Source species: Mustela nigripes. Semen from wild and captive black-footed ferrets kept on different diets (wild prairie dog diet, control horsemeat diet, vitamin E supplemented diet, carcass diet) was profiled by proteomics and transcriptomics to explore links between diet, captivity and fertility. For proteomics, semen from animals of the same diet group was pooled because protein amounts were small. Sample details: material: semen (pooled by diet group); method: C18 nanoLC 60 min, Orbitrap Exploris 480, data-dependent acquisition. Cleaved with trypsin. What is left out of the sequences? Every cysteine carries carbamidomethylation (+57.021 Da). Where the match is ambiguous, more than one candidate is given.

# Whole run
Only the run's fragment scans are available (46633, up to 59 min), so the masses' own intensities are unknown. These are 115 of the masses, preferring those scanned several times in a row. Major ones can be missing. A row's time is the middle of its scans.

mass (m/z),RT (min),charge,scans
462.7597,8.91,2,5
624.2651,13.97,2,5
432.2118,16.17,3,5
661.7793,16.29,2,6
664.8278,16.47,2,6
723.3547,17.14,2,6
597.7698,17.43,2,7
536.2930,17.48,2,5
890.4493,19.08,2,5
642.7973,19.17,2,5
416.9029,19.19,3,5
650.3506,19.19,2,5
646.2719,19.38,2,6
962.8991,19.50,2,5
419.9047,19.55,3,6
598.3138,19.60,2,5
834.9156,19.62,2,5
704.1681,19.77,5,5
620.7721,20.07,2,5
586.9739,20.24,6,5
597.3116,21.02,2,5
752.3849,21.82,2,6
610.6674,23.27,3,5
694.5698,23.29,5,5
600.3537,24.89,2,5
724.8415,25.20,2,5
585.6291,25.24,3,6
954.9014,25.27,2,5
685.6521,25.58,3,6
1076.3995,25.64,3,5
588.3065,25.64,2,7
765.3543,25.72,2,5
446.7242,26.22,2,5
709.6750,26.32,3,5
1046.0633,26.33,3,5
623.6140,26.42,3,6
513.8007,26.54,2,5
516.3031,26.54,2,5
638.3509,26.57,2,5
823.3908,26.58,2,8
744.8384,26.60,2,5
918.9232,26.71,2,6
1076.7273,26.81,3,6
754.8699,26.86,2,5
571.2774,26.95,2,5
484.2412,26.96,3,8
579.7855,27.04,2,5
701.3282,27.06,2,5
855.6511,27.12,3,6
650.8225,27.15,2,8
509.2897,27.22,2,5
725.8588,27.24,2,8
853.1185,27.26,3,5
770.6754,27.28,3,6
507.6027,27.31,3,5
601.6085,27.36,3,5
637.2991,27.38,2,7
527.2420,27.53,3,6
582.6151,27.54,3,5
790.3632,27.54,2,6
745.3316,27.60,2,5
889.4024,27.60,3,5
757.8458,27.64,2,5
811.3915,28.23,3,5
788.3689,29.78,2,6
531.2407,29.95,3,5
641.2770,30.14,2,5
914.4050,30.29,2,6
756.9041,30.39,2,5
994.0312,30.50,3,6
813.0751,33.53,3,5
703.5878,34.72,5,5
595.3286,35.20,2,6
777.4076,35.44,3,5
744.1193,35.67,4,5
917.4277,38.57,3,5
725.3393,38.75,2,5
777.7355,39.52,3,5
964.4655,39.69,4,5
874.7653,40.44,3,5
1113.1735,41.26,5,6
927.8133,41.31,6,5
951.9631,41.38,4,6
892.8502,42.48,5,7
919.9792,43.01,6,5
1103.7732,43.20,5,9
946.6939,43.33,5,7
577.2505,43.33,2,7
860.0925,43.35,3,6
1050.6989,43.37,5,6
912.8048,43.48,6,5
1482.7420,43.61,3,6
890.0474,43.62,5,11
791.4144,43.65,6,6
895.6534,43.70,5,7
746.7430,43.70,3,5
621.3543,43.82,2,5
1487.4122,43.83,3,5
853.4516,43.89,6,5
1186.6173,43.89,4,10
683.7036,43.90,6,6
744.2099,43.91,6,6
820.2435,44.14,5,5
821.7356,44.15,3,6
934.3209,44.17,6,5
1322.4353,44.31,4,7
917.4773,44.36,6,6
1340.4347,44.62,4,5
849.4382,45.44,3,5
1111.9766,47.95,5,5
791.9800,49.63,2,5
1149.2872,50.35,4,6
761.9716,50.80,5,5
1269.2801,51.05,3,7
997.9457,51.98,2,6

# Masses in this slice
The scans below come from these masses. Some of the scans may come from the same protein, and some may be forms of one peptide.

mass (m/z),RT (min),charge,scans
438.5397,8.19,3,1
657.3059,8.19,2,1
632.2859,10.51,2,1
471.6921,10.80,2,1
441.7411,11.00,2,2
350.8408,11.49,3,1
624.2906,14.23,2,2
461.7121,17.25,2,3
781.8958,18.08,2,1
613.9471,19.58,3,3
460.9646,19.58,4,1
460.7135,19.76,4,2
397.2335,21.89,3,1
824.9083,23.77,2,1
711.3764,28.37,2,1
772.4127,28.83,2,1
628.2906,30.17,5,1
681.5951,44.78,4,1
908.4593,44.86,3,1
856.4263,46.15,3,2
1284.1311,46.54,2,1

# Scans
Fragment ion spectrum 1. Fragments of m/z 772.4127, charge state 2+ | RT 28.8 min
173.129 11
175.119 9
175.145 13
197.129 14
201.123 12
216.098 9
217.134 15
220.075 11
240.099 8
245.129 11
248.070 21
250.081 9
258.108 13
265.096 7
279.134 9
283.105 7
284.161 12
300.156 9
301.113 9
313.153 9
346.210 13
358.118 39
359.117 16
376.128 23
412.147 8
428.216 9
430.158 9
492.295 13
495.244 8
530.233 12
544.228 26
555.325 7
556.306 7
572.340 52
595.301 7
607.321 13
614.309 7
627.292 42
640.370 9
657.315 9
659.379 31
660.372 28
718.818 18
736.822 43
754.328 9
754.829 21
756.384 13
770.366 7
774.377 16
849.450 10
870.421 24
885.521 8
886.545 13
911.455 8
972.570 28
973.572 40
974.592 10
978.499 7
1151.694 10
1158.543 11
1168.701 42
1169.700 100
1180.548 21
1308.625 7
What it could be:
  CSQPVSILSPNTIK 0.90
Ions assigned: {"y5": 572.340, "y6": 659.379, "y9": 972.570, "y11": 1168.701, "b2": 248.070, "b3": 376.128, "y12-NH3²⁺": 640.370, "b3-H2O": 358.118, "a2": 220.075, "int. PVS": 284.161, "int. SQP": 313.153}

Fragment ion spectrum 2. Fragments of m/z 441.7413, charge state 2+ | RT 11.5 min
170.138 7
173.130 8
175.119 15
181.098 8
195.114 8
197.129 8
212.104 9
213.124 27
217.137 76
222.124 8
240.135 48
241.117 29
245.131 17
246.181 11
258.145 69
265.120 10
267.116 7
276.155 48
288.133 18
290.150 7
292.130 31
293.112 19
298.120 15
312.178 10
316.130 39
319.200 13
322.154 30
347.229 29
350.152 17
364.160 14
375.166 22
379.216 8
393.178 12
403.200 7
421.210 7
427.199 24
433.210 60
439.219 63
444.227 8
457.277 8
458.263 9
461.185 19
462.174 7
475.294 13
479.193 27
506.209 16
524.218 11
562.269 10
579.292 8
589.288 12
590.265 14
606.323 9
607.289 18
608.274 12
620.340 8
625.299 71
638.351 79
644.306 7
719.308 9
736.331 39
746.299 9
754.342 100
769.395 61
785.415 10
What it could be:
  IMYQTVK 0.85
Ions assigned: {"y2": 246.181, "y3": 347.229, "y4": 475.294, "y5": 638.351, "y6": 769.395, "b2": 245.131, "y4-H2O": 457.277, "y4-NH3": 458.263, "y5-H2O": 620.340, "a2": 217.137, "int. YQT-H2O": 375.166, "int. YQT": 393.178, "int. MYQT": 524.218}

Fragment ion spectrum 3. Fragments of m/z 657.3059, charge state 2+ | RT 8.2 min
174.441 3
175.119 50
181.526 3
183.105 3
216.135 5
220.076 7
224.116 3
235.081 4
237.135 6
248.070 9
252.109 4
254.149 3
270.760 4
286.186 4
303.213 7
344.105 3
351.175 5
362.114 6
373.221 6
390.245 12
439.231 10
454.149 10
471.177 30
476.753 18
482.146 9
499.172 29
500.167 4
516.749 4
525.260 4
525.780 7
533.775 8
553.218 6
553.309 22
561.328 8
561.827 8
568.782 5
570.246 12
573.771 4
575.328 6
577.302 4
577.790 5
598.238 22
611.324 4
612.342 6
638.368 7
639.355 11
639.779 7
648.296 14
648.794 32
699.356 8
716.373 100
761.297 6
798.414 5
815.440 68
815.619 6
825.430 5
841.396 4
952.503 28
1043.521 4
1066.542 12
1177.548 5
What it could be:
  CSNHVYYSKR 0.99
Ions assigned: {"y1": 175.119, "y2": 303.213, "y3": 390.245, "y4": 553.309, "y5": 716.373, "y6": 815.440, "y7": 952.503, "y7²⁺": 476.753, "y8": 1066.542, "y8²⁺": 533.775, "b2": 248.070, "b3": 362.114, "b4": 499.172, "b5": 598.238, "b6": 761.297, "b9²⁺": 570.246, "y2-NH3": 286.186, "y3-NH3": 373.221, "y6-NH3": 798.414, "y8-NH3²⁺": 525.260, "y9-NH3²⁺": 568.782, "b3-H2O": 344.105, "b4-NH3": 482.146, "a2": 220.076, "a4": 471.177, "parent-H2O²⁺": 648.296, "parent-NH3²⁺": 648.794, "int. SK": 216.135, "int. NH-CO": 224.116, "int. HV": 237.135, "int. NH": 252.109, "int. NHV": 351.175}

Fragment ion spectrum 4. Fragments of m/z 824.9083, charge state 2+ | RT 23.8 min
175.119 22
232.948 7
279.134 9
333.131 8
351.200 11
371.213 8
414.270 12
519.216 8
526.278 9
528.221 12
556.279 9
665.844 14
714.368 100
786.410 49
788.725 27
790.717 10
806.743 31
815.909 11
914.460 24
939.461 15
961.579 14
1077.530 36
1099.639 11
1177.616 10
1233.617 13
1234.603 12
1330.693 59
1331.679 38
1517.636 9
What it could be:
  YGPPGVYQPGQITDR via the M+1 peak 0.99
Ions assigned: {"y1": 175.119, "y7": 786.410, "y8": 914.460, "y9": 1077.530, "y11": 1233.617, "y12": 1330.693, "y12²⁺": 665.844, "y13²⁺": 714.368, "parent-NH3²⁺": 815.909, "int. PPGV": 351.200}

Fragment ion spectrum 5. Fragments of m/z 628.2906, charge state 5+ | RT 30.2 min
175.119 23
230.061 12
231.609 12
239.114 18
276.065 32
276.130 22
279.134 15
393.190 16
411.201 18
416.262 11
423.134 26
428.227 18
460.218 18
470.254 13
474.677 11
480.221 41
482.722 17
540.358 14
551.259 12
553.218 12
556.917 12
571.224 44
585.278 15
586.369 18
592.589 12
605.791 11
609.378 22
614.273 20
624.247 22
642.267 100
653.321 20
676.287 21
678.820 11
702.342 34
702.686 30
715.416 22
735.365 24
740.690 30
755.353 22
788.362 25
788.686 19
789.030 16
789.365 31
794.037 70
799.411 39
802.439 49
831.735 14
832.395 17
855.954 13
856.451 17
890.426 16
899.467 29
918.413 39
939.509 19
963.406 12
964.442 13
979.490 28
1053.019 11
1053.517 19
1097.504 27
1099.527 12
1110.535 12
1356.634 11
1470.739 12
What it could be:
  HTATCALCDFCSLKLEQCHSEAVLQR via the M+3 peak 0.99
Ions assigned: {"y1": 175.119, "y3": 416.262, "y5": 586.369, "y6": 715.416, "y7": 802.439, "y8": 939.509, "y8²⁺": 470.254, "y9": 1099.527, "y11": 1356.634, "y11²⁺": 678.820, "y12²⁺": 735.365, "y13²⁺": 799.411, "y14²⁺": 855.954, "y15²⁺": 899.467, "y16²⁺": 979.490, "y16³⁺": 653.321, "y17²⁺": 1053.019, "y17³⁺": 702.342, "y18²⁺": 1110.535, "y18³⁺": 740.690, "y19³⁺": 794.037, "y20³⁺": 831.735, "b2": 239.114, "b4": 411.201, "b5": 571.224, "b6": 642.267, "b7": 755.353, "y10-NH3²⁺": 605.791, "b4-H2O": 393.190, "b5-H2O": 553.218, "a6": 614.273, "int. CD": 276.065, "int. CDF": 423.134, "y14²⁺ M+1": 856.451, "y17²⁺ M+1": 1053.517}

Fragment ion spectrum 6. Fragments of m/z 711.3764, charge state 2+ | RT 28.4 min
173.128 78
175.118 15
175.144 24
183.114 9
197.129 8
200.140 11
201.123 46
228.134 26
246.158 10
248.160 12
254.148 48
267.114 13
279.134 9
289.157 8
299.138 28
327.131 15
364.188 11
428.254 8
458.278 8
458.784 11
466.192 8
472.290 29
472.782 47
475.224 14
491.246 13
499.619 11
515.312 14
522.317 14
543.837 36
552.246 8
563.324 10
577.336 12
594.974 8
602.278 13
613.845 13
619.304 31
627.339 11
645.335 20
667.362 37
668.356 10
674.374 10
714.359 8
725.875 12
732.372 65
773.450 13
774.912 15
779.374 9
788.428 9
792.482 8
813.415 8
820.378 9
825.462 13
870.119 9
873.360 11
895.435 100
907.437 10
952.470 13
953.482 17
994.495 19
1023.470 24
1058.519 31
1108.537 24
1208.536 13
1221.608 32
What it could be:
  TVLNVYSGLGENR 0.90
Ions assigned: {"y1": 175.118, "y2": 289.157, "y4": 475.224, "y6": 645.335, "y7": 732.372, "y8": 895.435, "y9": 994.495, "y10": 1108.537, "y11": 1221.608, "b2": 201.123, "b4": 428.254, "y7-H2O": 714.359, "b2-H2O": 183.114, "a2": 173.128, "int. GLG": 228.134}

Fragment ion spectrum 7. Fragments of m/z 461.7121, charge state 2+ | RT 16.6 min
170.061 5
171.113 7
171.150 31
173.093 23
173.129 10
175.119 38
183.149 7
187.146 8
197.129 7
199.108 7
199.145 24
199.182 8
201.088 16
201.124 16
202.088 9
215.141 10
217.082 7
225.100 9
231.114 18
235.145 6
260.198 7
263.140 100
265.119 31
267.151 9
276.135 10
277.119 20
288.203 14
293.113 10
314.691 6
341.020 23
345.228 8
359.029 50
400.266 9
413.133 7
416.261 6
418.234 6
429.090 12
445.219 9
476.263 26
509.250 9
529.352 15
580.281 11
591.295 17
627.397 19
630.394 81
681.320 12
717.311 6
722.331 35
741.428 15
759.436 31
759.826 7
What it could be:
  AEMDMGLR 0.90
Ions assigned: {"y1": 175.119, "y2": 288.203, "y3": 345.228, "y4": 476.263, "y5": 591.295, "y6": 722.331, "b2": 201.088, "a2": 173.093}

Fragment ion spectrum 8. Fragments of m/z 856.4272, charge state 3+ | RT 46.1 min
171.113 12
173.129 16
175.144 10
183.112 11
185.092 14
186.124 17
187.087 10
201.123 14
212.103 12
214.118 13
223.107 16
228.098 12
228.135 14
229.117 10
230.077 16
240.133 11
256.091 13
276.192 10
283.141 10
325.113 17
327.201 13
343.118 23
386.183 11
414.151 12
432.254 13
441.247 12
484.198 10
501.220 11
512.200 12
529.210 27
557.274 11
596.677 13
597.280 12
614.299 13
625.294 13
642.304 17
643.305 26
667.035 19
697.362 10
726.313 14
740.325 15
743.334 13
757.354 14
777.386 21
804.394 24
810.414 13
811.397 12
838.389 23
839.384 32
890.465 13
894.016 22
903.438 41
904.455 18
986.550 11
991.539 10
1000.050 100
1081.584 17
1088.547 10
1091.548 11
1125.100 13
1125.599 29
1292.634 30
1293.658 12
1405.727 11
What it could be:
  AWQYIEEEILGFGKPVCDSLGR 0.90
Ions assigned: {"y4": 432.254, "y8": 903.438, "y10": 1088.547, "y12": 1292.634, "y13": 1405.727, "y19²⁺": 1091.548, "b3": 386.183}

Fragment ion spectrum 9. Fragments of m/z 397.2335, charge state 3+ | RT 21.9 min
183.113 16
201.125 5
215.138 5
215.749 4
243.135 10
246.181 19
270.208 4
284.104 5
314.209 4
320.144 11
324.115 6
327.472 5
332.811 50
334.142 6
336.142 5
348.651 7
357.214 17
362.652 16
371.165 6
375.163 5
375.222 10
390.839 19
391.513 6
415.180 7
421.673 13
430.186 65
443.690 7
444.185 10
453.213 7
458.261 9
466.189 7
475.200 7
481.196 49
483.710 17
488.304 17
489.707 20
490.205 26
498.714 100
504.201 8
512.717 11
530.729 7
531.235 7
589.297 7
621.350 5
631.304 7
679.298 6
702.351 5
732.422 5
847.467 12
What it could be:
  LTKDMLLEVK 0.90
Ions assigned: {"y2": 246.181, "y3": 375.222, "y4": 488.304, "y6": 732.422, "y7": 847.467, "b2": 215.138, "b4": 458.261, "b5": 589.297, "y3-H2O": 357.214}

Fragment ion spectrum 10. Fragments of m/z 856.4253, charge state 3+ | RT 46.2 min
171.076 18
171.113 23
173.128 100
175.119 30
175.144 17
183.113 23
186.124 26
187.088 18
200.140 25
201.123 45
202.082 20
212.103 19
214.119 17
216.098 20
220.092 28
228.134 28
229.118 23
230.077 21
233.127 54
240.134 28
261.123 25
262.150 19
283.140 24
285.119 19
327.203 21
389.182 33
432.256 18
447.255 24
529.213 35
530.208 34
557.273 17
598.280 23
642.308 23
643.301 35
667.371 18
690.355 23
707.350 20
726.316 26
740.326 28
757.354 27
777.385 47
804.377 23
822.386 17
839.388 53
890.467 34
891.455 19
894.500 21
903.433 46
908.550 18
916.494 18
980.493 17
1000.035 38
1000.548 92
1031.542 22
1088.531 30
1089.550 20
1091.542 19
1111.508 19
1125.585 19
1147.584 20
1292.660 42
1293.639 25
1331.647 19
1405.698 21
Same precursor as scan 8 and at about the same time. Recurring here: scan 8's y4, y8, y10, y12, y13 and y19²⁺.
What it could be:
  AWQYIEEEILGFGKPVCDSLGR 0.90
Ions assigned: {"y1": 175.119, "y4": 432.256, "y8": 903.433, "y9": 1031.542, "y10": 1088.531, "y12": 1292.660, "y13": 1405.698, "y19²⁺": 1091.542}

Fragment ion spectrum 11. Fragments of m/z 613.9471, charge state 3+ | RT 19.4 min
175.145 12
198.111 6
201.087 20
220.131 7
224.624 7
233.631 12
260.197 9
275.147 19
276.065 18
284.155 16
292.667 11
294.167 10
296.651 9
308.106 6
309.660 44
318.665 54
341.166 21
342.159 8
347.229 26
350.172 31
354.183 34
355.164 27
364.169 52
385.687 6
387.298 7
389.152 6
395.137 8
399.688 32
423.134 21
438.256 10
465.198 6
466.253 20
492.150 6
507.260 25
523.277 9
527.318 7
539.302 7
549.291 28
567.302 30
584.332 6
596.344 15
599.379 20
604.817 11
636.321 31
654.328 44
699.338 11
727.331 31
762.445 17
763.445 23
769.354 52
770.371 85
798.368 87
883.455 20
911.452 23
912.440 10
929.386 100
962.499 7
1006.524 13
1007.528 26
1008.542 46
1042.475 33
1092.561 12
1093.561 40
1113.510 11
What it could be:
  RHTATCALCDFCSLK 0.99
Ions assigned: {"y2": 260.197, "y3": 347.229, "y4": 507.260, "y5": 654.328, "y6": 769.354, "y7": 929.386, "y7²⁺": 465.198, "y8": 1042.475, "y9": 1113.510, "b2": 294.167, "b3²⁺": 198.111, "b4": 466.253, "b4²⁺": 233.631, "b5": 567.302, "b5²⁺": 284.155, "b6": 727.331, "b6²⁺": 364.169, "b7": 798.368, "b7²⁺": 399.688, "b8": 911.452, "y5-H2O": 636.321, "y5-H2O²⁺": 318.665, "b4-H2O²⁺": 224.624, "b5-H2O": 549.291, "b5-H2O²⁺": 275.147, "b6-H2O²⁺": 355.164, "a4": 438.256, "a5": 539.302, "a6": 699.338, "a7": 770.371, "a8": 883.455, "int. CD": 276.065, "int. FC": 308.106, "int. LCD": 389.152, "int. FCS": 395.137, "int. CDF": 423.134}

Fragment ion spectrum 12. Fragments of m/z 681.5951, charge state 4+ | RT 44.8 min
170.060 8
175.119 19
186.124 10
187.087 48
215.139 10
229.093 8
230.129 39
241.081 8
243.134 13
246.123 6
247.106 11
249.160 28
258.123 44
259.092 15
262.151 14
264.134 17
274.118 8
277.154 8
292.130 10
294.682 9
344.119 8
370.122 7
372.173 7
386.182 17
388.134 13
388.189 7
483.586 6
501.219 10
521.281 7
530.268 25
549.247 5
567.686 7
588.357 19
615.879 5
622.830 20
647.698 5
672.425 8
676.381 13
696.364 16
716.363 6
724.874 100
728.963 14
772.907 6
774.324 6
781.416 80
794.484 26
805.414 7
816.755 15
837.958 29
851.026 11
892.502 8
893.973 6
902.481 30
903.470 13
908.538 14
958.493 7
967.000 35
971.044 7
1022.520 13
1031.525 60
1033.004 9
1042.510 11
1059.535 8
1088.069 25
Compared with scan 8, the neutral mass is about 156.09 Da heavier. The peaks in common include that scan's b3. Moved by the same mass: scan 8's y4 to 588.357 (y5 here), y8 to 1059.535 (y9 here).
What it could be:
  AWQYIEEEILGFGKPVCDSLGRR 0.99
Ions assigned: {"y1": 175.119, "y5": 588.357, "y5²⁺": 294.682, "y9": 1059.535, "y9²⁺": 530.268, "y11²⁺": 622.830, "y12²⁺": 696.364, "y13²⁺": 724.874, "y13³⁺": 483.586, "y14²⁺": 781.416, "y14³⁺": 521.281, "y15²⁺": 837.958, "y16²⁺": 902.481, "y17²⁺": 967.000, "y18²⁺": 1031.525, "y19²⁺": 1088.069, "b2": 258.123, "b3": 386.182, "b4": 549.247, "y9-NH3": 1042.510, "y13-NH3²⁺": 716.363, "y14-NH3²⁺": 772.907, "y16-NH3²⁺": 893.973, "y17-NH3²⁺": 958.493, "y18-H2O²⁺": 1022.520, "a2": 230.129, "int. GK": 186.124, "int. IE-CO": 215.139, "int. EE-H2O": 241.081, "int. IE": 243.134, "int. YI-CO": 249.160, "int. EE": 259.092, "int. QY-CO": 264.134, "int. YI": 277.154, "int. QY": 292.130, "int. EEE-H2O": 370.122, "int. IEE": 372.173, "int. EEE": 388.134, "int. IEEE": 501.219}

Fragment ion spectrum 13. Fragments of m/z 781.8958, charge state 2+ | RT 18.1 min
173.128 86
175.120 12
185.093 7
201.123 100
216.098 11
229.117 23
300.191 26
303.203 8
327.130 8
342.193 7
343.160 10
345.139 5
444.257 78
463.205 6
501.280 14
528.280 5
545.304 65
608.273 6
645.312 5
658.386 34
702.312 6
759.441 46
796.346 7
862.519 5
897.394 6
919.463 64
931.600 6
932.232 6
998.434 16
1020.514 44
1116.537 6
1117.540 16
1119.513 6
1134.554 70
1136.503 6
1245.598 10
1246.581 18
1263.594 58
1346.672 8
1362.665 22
What it could be:
  SIVENTCTITPTAR 0.99
Ions assigned: {"y1": 175.120, "y4": 444.257, "y5": 545.304, "y6": 658.386, "y7": 759.441, "y8": 919.463, "y9": 1020.514, "y10": 1134.554, "y11": 1263.594, "y12": 1362.665, "b2": 201.123, "b3": 300.191, "y5-NH3": 528.280, "y10-H2O": 1116.537, "y10-NH3": 1117.540, "y11-H2O": 1245.598, "y11-NH3": 1246.581, "a2": 173.128, "int. NT": 216.098, "int. VE": 229.117, "int. ENT-H2O": 327.130, "int. VEN": 343.160, "int. ENT": 345.139}

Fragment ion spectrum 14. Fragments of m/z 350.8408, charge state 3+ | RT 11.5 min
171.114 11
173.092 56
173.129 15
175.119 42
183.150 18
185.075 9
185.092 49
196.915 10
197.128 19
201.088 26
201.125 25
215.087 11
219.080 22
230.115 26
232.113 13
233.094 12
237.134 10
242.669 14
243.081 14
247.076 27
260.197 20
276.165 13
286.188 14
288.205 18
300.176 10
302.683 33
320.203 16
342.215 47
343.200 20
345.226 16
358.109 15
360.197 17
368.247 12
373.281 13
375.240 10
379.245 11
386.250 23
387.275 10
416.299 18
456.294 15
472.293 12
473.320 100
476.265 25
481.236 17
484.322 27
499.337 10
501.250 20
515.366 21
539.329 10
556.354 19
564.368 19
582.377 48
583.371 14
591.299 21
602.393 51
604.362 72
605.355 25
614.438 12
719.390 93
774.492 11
Relative to scan 7, this peptide measures about 128.09 Da heavier. Recurring here: that scan's b2. Moved by the same mass: scan 7's y2 to 416.299 (y3 here), y3 to 473.320 (y4 here), y4 to 604.362 (y5 here), y5 to 719.390 (y6 here).
What it could be:
  AEMDMGLRK 0.99
Ions assigned: {"y3": 416.299, "y4": 473.320, "y5": 604.362, "y5²⁺": 302.683, "y6": 719.390, "y6²⁺": 360.197, "b2": 201.088, "y2-NH3": 286.188, "y4-NH3": 456.294, "y8-H2O²⁺": 481.236, "a2": 173.092}

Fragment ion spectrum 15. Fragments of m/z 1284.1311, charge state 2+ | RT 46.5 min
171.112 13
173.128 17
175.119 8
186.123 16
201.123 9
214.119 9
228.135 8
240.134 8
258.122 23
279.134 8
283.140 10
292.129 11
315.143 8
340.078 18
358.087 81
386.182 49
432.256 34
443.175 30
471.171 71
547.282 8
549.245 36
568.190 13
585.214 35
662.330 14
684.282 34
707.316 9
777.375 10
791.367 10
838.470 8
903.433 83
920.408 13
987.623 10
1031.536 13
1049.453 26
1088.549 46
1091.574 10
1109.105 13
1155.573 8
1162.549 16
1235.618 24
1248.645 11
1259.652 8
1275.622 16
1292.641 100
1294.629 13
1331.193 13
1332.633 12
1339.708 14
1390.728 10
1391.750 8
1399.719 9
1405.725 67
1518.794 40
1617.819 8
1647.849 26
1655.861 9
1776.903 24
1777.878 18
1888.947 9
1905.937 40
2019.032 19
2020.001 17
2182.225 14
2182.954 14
Same neutral mass as scan 10, at another charge and at about the same time. Recurring here: that scan's y1, y4, y8, y9, y10, y12 and y13.
What it could be:
  AWQYIEEEILGFGKPVCDSLGR 0.99
Ions assigned: {"y1": 175.119, "y4": 432.256, "y5": 547.282, "y6": 707.316, "y8": 903.433, "y9": 1031.536, "y10": 1088.549, "y11": 1235.618, "y12": 1292.641, "y13": 1405.725, "y14": 1518.794, "y15": 1647.849, "y16": 1776.903, "y17": 1905.937, "y18": 2019.032, "y20²⁺": 1155.573, "b2": 258.122, "b3": 386.182, "b4": 549.245, "b5": 662.330, "b6": 791.367, "b7": 920.408, "b8": 1049.453, "b9": 1162.549, "b10": 1275.622, "b11": 1332.633, "int. LG": 171.112, "int. SL-CO": 173.128, "int. GK": 186.123, "int. SL": 201.123, "int. QY": 292.129, "int. WQ": 315.143}

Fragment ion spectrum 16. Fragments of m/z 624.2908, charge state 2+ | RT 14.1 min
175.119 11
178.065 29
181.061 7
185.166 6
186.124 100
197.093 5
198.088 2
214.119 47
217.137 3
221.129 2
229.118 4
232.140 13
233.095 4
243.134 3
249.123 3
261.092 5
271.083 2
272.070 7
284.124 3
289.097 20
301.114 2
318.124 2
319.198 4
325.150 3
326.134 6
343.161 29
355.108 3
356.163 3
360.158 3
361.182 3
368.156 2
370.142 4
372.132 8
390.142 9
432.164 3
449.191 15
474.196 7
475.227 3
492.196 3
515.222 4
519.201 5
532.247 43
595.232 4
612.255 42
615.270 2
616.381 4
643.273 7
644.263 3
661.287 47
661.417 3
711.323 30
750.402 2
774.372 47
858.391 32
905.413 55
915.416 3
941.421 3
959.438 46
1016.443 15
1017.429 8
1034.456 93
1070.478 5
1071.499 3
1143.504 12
What it could be:
  NVEMLEGNEGR 0.99
Ions assigned: {"y1": 175.119, "y2": 232.140, "y3": 361.182, "y4": 475.227, "y5": 532.247, "y6": 661.287, "y7": 774.372, "y8": 905.413, "y9": 1034.456, "b2": 214.119, "b3": 343.161, "b4": 474.196, "b9": 1016.443, "y5-NH3": 515.222, "y6-H2O": 643.273, "y6-NH3": 644.263, "y9-NH3": 1017.429, "b2-NH3": 197.093, "b3-H2O": 325.150, "b3-NH3": 326.134, "a2": 186.124, "int. VE": 229.118, "int. EM-CO": 233.095, "int. LE": 243.134, "int. EM": 261.092, "int. EGN": 301.114, "int. VEM": 360.158}

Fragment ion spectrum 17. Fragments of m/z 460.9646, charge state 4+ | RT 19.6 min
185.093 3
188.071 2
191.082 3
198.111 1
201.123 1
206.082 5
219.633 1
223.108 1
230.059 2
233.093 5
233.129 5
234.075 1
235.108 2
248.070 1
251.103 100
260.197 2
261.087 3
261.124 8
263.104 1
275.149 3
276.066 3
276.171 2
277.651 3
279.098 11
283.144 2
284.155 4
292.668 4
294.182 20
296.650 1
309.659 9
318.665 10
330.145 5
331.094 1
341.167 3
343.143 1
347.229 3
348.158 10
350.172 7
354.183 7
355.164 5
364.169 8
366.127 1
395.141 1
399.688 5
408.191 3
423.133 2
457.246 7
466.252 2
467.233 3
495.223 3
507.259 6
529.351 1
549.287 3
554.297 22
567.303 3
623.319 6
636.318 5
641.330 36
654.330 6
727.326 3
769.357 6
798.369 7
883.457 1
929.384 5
What it could be:
  RHTATCALCDFCSLK via the M+1 peak 0.99
Ions assigned: {"y2": 260.197, "y3": 347.229, "y4": 507.259, "y5": 654.330, "y6": 769.357, "y7": 929.384, "b3²⁺": 198.111, "b4": 466.252, "b5": 567.303, "b5²⁺": 284.155, "b6": 727.326, "b6²⁺": 364.169, "b7": 798.369, "b7²⁺": 399.688, "y5-H2O": 636.318, "y5-H2O²⁺": 318.665, "b5-H2O": 549.287, "b5-H2O²⁺": 275.149, "b6-H2O²⁺": 355.164, "int. FCS": 395.141, "int. CDF": 423.133}

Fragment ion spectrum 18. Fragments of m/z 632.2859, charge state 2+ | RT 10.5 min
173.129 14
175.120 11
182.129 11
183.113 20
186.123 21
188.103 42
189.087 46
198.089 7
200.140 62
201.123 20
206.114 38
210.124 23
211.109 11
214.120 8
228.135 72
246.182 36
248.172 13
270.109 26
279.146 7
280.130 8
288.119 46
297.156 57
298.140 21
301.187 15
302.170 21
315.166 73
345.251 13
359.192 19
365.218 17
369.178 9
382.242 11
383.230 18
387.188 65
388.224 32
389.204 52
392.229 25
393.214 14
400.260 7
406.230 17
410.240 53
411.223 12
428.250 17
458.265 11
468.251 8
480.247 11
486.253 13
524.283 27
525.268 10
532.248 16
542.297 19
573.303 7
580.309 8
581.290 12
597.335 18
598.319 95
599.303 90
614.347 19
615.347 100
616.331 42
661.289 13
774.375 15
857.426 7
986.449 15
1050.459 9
Compared with scan 16, this peptide measures about 15.99 Da heavier. The peaks in common include that scan's b2, y1, y5, y6 and y7. Moved by the same mass: scan 16's y9 to 1050.459.
What it could be:
  NVEM(ox)LEGNEGR 0.90
Ions assigned: {"y1": 175.120, "y5": 532.248, "y6": 661.289, "y7": 774.375, "y9": 1050.459, "b2": 214.120, "a2": 186.123, "a3": 315.166}

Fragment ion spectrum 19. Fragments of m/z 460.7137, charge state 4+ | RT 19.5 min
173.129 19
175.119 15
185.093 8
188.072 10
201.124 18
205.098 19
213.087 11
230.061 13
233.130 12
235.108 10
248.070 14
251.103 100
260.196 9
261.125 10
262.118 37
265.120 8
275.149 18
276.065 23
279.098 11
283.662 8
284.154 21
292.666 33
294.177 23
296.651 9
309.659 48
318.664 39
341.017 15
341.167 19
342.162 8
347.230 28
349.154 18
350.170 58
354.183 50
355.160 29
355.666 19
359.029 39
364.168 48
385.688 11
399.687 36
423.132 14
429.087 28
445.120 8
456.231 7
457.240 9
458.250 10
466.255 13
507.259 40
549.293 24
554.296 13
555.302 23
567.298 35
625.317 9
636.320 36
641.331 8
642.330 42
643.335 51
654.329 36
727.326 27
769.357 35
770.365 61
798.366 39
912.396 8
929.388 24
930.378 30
The same neutral mass as scan 11, at another charge and at about the same time. Recurring here: scan 11's b7, b7²⁺, y2, y3, y4, y5, y6 and y7.
What it could be:
  RHTATCALCDFCSLK 0.99
Ions assigned: {"y2": 260.196, "y3": 347.230, "y4": 507.259, "y5": 654.329, "y6": 769.357, "y7": 929.388, "b4": 466.255, "b5": 567.298, "b5²⁺": 284.154, "b6": 727.326, "b6²⁺": 364.168, "b7": 798.366, "b7²⁺": 399.687, "b8²⁺": 456.231, "y5-H2O": 636.320, "y5-H2O²⁺": 318.664, "b5-H2O": 549.293, "b5-H2O²⁺": 275.149, "b6-H2O²⁺": 355.160, "int. CDF": 423.132}

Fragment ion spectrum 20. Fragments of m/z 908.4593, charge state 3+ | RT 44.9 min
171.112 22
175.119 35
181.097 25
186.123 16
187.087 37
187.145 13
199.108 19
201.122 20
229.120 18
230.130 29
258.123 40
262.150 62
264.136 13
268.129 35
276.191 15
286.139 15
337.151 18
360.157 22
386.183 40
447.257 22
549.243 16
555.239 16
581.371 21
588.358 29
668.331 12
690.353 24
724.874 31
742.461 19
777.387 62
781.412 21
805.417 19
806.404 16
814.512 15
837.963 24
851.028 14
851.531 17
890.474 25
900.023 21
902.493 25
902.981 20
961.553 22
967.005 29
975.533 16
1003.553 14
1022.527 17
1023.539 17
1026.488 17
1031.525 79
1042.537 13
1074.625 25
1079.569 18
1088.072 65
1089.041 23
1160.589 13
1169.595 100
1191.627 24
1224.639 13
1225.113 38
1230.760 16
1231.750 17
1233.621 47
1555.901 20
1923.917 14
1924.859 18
The same neutral mass as scan 12, at another charge and at about the same time. The peaks in common include scan 12's y5, y13²⁺, y14²⁺, y15²⁺, y16²⁺, y17²⁺, y18²⁺ and y19²⁺.
What it could be:
  AWQYIEEEILGFGKPVCDSLGRR 0.99
Ions assigned: {"y1": 175.119, "y5": 588.358, "y13²⁺": 724.874, "y14²⁺": 781.412, "y15²⁺": 837.963, "y16²⁺": 902.493, "y17²⁺": 967.005, "y18²⁺": 1031.525, "y19²⁺": 1088.072, "y20²⁺": 1169.595, "y21²⁺": 1233.621, "b2": 258.123, "b3": 386.183, "b4": 549.243, "y18-H2O²⁺": 1022.527, "y19-NH3²⁺": 1079.569, "y20-H2O²⁺": 1160.589, "y21-H2O²⁺": 1224.639, "y21-NH3²⁺": 1225.113, "a2": 230.130, "int. LG": 171.112, "int. GK": 186.123, "int. SL": 201.122}

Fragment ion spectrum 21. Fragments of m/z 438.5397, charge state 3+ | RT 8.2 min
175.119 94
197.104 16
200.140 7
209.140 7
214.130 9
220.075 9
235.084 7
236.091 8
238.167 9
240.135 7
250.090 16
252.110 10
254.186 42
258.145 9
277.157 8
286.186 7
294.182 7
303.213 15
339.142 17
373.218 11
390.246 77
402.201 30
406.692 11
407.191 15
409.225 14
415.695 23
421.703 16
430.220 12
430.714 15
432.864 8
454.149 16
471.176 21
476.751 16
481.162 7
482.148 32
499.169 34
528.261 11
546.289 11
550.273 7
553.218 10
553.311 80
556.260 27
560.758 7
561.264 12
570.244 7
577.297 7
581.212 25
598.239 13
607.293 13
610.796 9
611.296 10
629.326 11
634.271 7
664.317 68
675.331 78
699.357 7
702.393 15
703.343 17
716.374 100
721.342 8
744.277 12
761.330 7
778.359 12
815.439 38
Same neutral mass as scan 3, at another charge and at about the same time. Shared peaks include that scan's b9²⁺, y1, y2, y3, y4, y5, y6 and y7²⁺.
What it could be:
  CSNHVYYSKR 0.99
Ions assigned: {"y1": 175.119, "y2": 303.213, "y3": 390.246, "y4": 553.311, "y4²⁺": 277.157, "y5": 716.374, "y6": 815.439, "y7²⁺": 476.751, "y9²⁺": 577.297, "b4": 499.169, "b4²⁺": 250.090, "b5": 598.239, "b9²⁺": 570.244, "y2-NH3": 286.186, "y3-NH3": 373.218, "y5-NH3": 699.357, "b4-H2O": 481.162, "b4-NH3": 482.148, "b5-NH3": 581.212, "b6-NH3": 744.277, "a2": 220.075, "a4": 471.176, "parent-NH3³⁺": 432.864, "int. NH": 252.110, "int. SNH": 339.142}

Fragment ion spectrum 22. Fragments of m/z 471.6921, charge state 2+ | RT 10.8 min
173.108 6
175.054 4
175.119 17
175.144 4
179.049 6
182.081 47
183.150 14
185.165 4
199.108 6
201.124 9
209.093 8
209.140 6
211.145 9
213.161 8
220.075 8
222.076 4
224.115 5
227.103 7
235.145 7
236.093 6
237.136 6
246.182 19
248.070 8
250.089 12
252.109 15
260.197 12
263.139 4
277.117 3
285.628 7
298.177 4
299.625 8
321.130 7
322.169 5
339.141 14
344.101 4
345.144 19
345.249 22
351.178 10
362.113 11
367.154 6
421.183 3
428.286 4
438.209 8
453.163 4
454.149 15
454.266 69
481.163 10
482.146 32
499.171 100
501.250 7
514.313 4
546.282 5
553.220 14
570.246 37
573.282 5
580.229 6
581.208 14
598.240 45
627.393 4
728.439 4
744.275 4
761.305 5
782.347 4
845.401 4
Compared with scan 3, the neutral mass is about 371.23 Da lighter. Recurring here: scan 3's b2, b3, b4, b5 and b6. Moved by the same mass: scan 3's y4 to 182.081 (y1 here), y5 to 345.144 (y2 here).
What it could be:
  CSNHVYY 0.99
Ions assigned: {"y1": 182.081, "y2": 345.144, "y6": 782.347, "b2": 248.070, "b3": 362.113, "b4": 499.171, "b4²⁺": 250.089, "b5": 598.240, "b5²⁺": 299.625, "b6": 761.305, "b3-H2O": 344.101, "b4-H2O": 481.163, "b4-NH3": 482.146, "b5-H2O": 580.229, "b5-NH3": 581.208, "b6-NH3": 744.275, "a2": 220.075, "a5": 570.246, "int. HV-CO": 209.140, "int. NH-CO": 224.115, "int. VY-CO": 235.145, "int. HV": 237.136, "int. NH": 252.109, "int. VY": 263.139, "int. SNH-H2O": 321.130, "int. SNH": 339.141, "int. NHV": 351.178, "int. SNHV": 438.209}

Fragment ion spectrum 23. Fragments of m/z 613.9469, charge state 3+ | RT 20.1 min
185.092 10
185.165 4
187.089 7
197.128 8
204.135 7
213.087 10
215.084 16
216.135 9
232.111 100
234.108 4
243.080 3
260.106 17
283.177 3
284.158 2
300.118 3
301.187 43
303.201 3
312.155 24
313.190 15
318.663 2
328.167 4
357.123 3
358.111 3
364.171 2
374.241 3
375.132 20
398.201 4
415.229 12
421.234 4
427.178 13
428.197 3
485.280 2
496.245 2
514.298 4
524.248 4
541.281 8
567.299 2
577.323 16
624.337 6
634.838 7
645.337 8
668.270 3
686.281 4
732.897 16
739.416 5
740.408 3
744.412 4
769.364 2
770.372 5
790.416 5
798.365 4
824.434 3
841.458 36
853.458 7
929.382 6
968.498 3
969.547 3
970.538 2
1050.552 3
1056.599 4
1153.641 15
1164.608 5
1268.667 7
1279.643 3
The same precursor as scan 11. The peaks in common include that scan's b5, b5²⁺, b6²⁺, b7, y6 and y7.
What it could be:
  RHTATCALCDFCSLK 0.90
Ions assigned: {"y6": 769.364, "y7": 929.382, "b5": 567.299, "b5²⁺": 284.158, "b6²⁺": 364.171, "b7": 798.365, "y5-H2O²⁺": 318.663, "a7": 770.372}
Likely interfering peptide: CVDPVDPSKPVMVNPGK (3+), giving y2 204.135, b2 260.106, y3 301.187, b3 375.132, y4 415.229, y5 514.298, y6 645.337, b6 686.281, y7 744.412, y8 841.458, y11 1153.641, y12 1268.667

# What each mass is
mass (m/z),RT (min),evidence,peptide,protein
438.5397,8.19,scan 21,CSNHVYYSKR,ACRBP
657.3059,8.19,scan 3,CSNHVYYSKR,ACRBP
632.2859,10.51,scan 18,NVEM(ox)LEGNEGR,HK1
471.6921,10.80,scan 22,CSNHVYY,ACRBP
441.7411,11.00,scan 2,IMYQTVK,HK1
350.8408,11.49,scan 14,AEMDMGLRK,HK1
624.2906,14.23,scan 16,NVEMLEGNEGR,HK1
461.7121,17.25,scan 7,AEMDMGLR,HK1
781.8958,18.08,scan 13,SIVENTCTITPTAR,ACRBP
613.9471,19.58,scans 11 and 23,RHTATCALCDFCSLK,ACRBP
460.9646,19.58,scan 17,RHTATCALCDFCSLK via the M+1 peak,ACRBP
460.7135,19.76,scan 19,RHTATCALCDFCSLK,ACRBP
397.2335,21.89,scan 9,LTKDMLLEVK,HK1
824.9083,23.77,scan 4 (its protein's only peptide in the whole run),YGPPGVYQPGQITDR via the M+1 peak,EFHC2 (rests on one peptide)
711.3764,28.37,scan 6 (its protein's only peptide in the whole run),TVLNVYSGLGENR,EFHC2 (rests on one peptide)
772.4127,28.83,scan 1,CSQPVSILSPNTIK,ACRBP
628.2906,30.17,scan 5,HTATCALCDFCSLKLEQCHSEAVLQR via the M+3 peak,ACRBP
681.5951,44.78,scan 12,AWQYIEEEILGFGKPVCDSLGRR,ACRBP
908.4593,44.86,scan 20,AWQYIEEEILGFGKPVCDSLGRR,ACRBP
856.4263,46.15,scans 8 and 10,AWQYIEEEILGFGKPVCDSLGR,ACRBP
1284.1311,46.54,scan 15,AWQYIEEEILGFGKPVCDSLGR,ACRBP

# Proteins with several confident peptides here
- Scans 1, 3, 5, 8, 10, 11, 12, 13, 15, 17, 19, 20, 21, 22 and 23: 8 peptides of Acrosin-binding protein (ACRBP, M3YZJ0, Mustela putorius). These scans cover residues 111-120, 123-136 and 331-393 of its 543 residues.
- Scans 2, 7, 9, 14, 16 and 18: 5 peptides of hexokinase (HK1, A0A8U0NI37, Mustela putorius). These scans cover residues 483-492, 497-505, 696-706 and 878-884 of its 921 residues.
- Scans 4 and 6: 2 peptides of EF-hand domain-containing family member C2 (EFHC2, A0A8U0SMF5, Mustela putorius). These scans cover residues 308-335 of its 784 residues.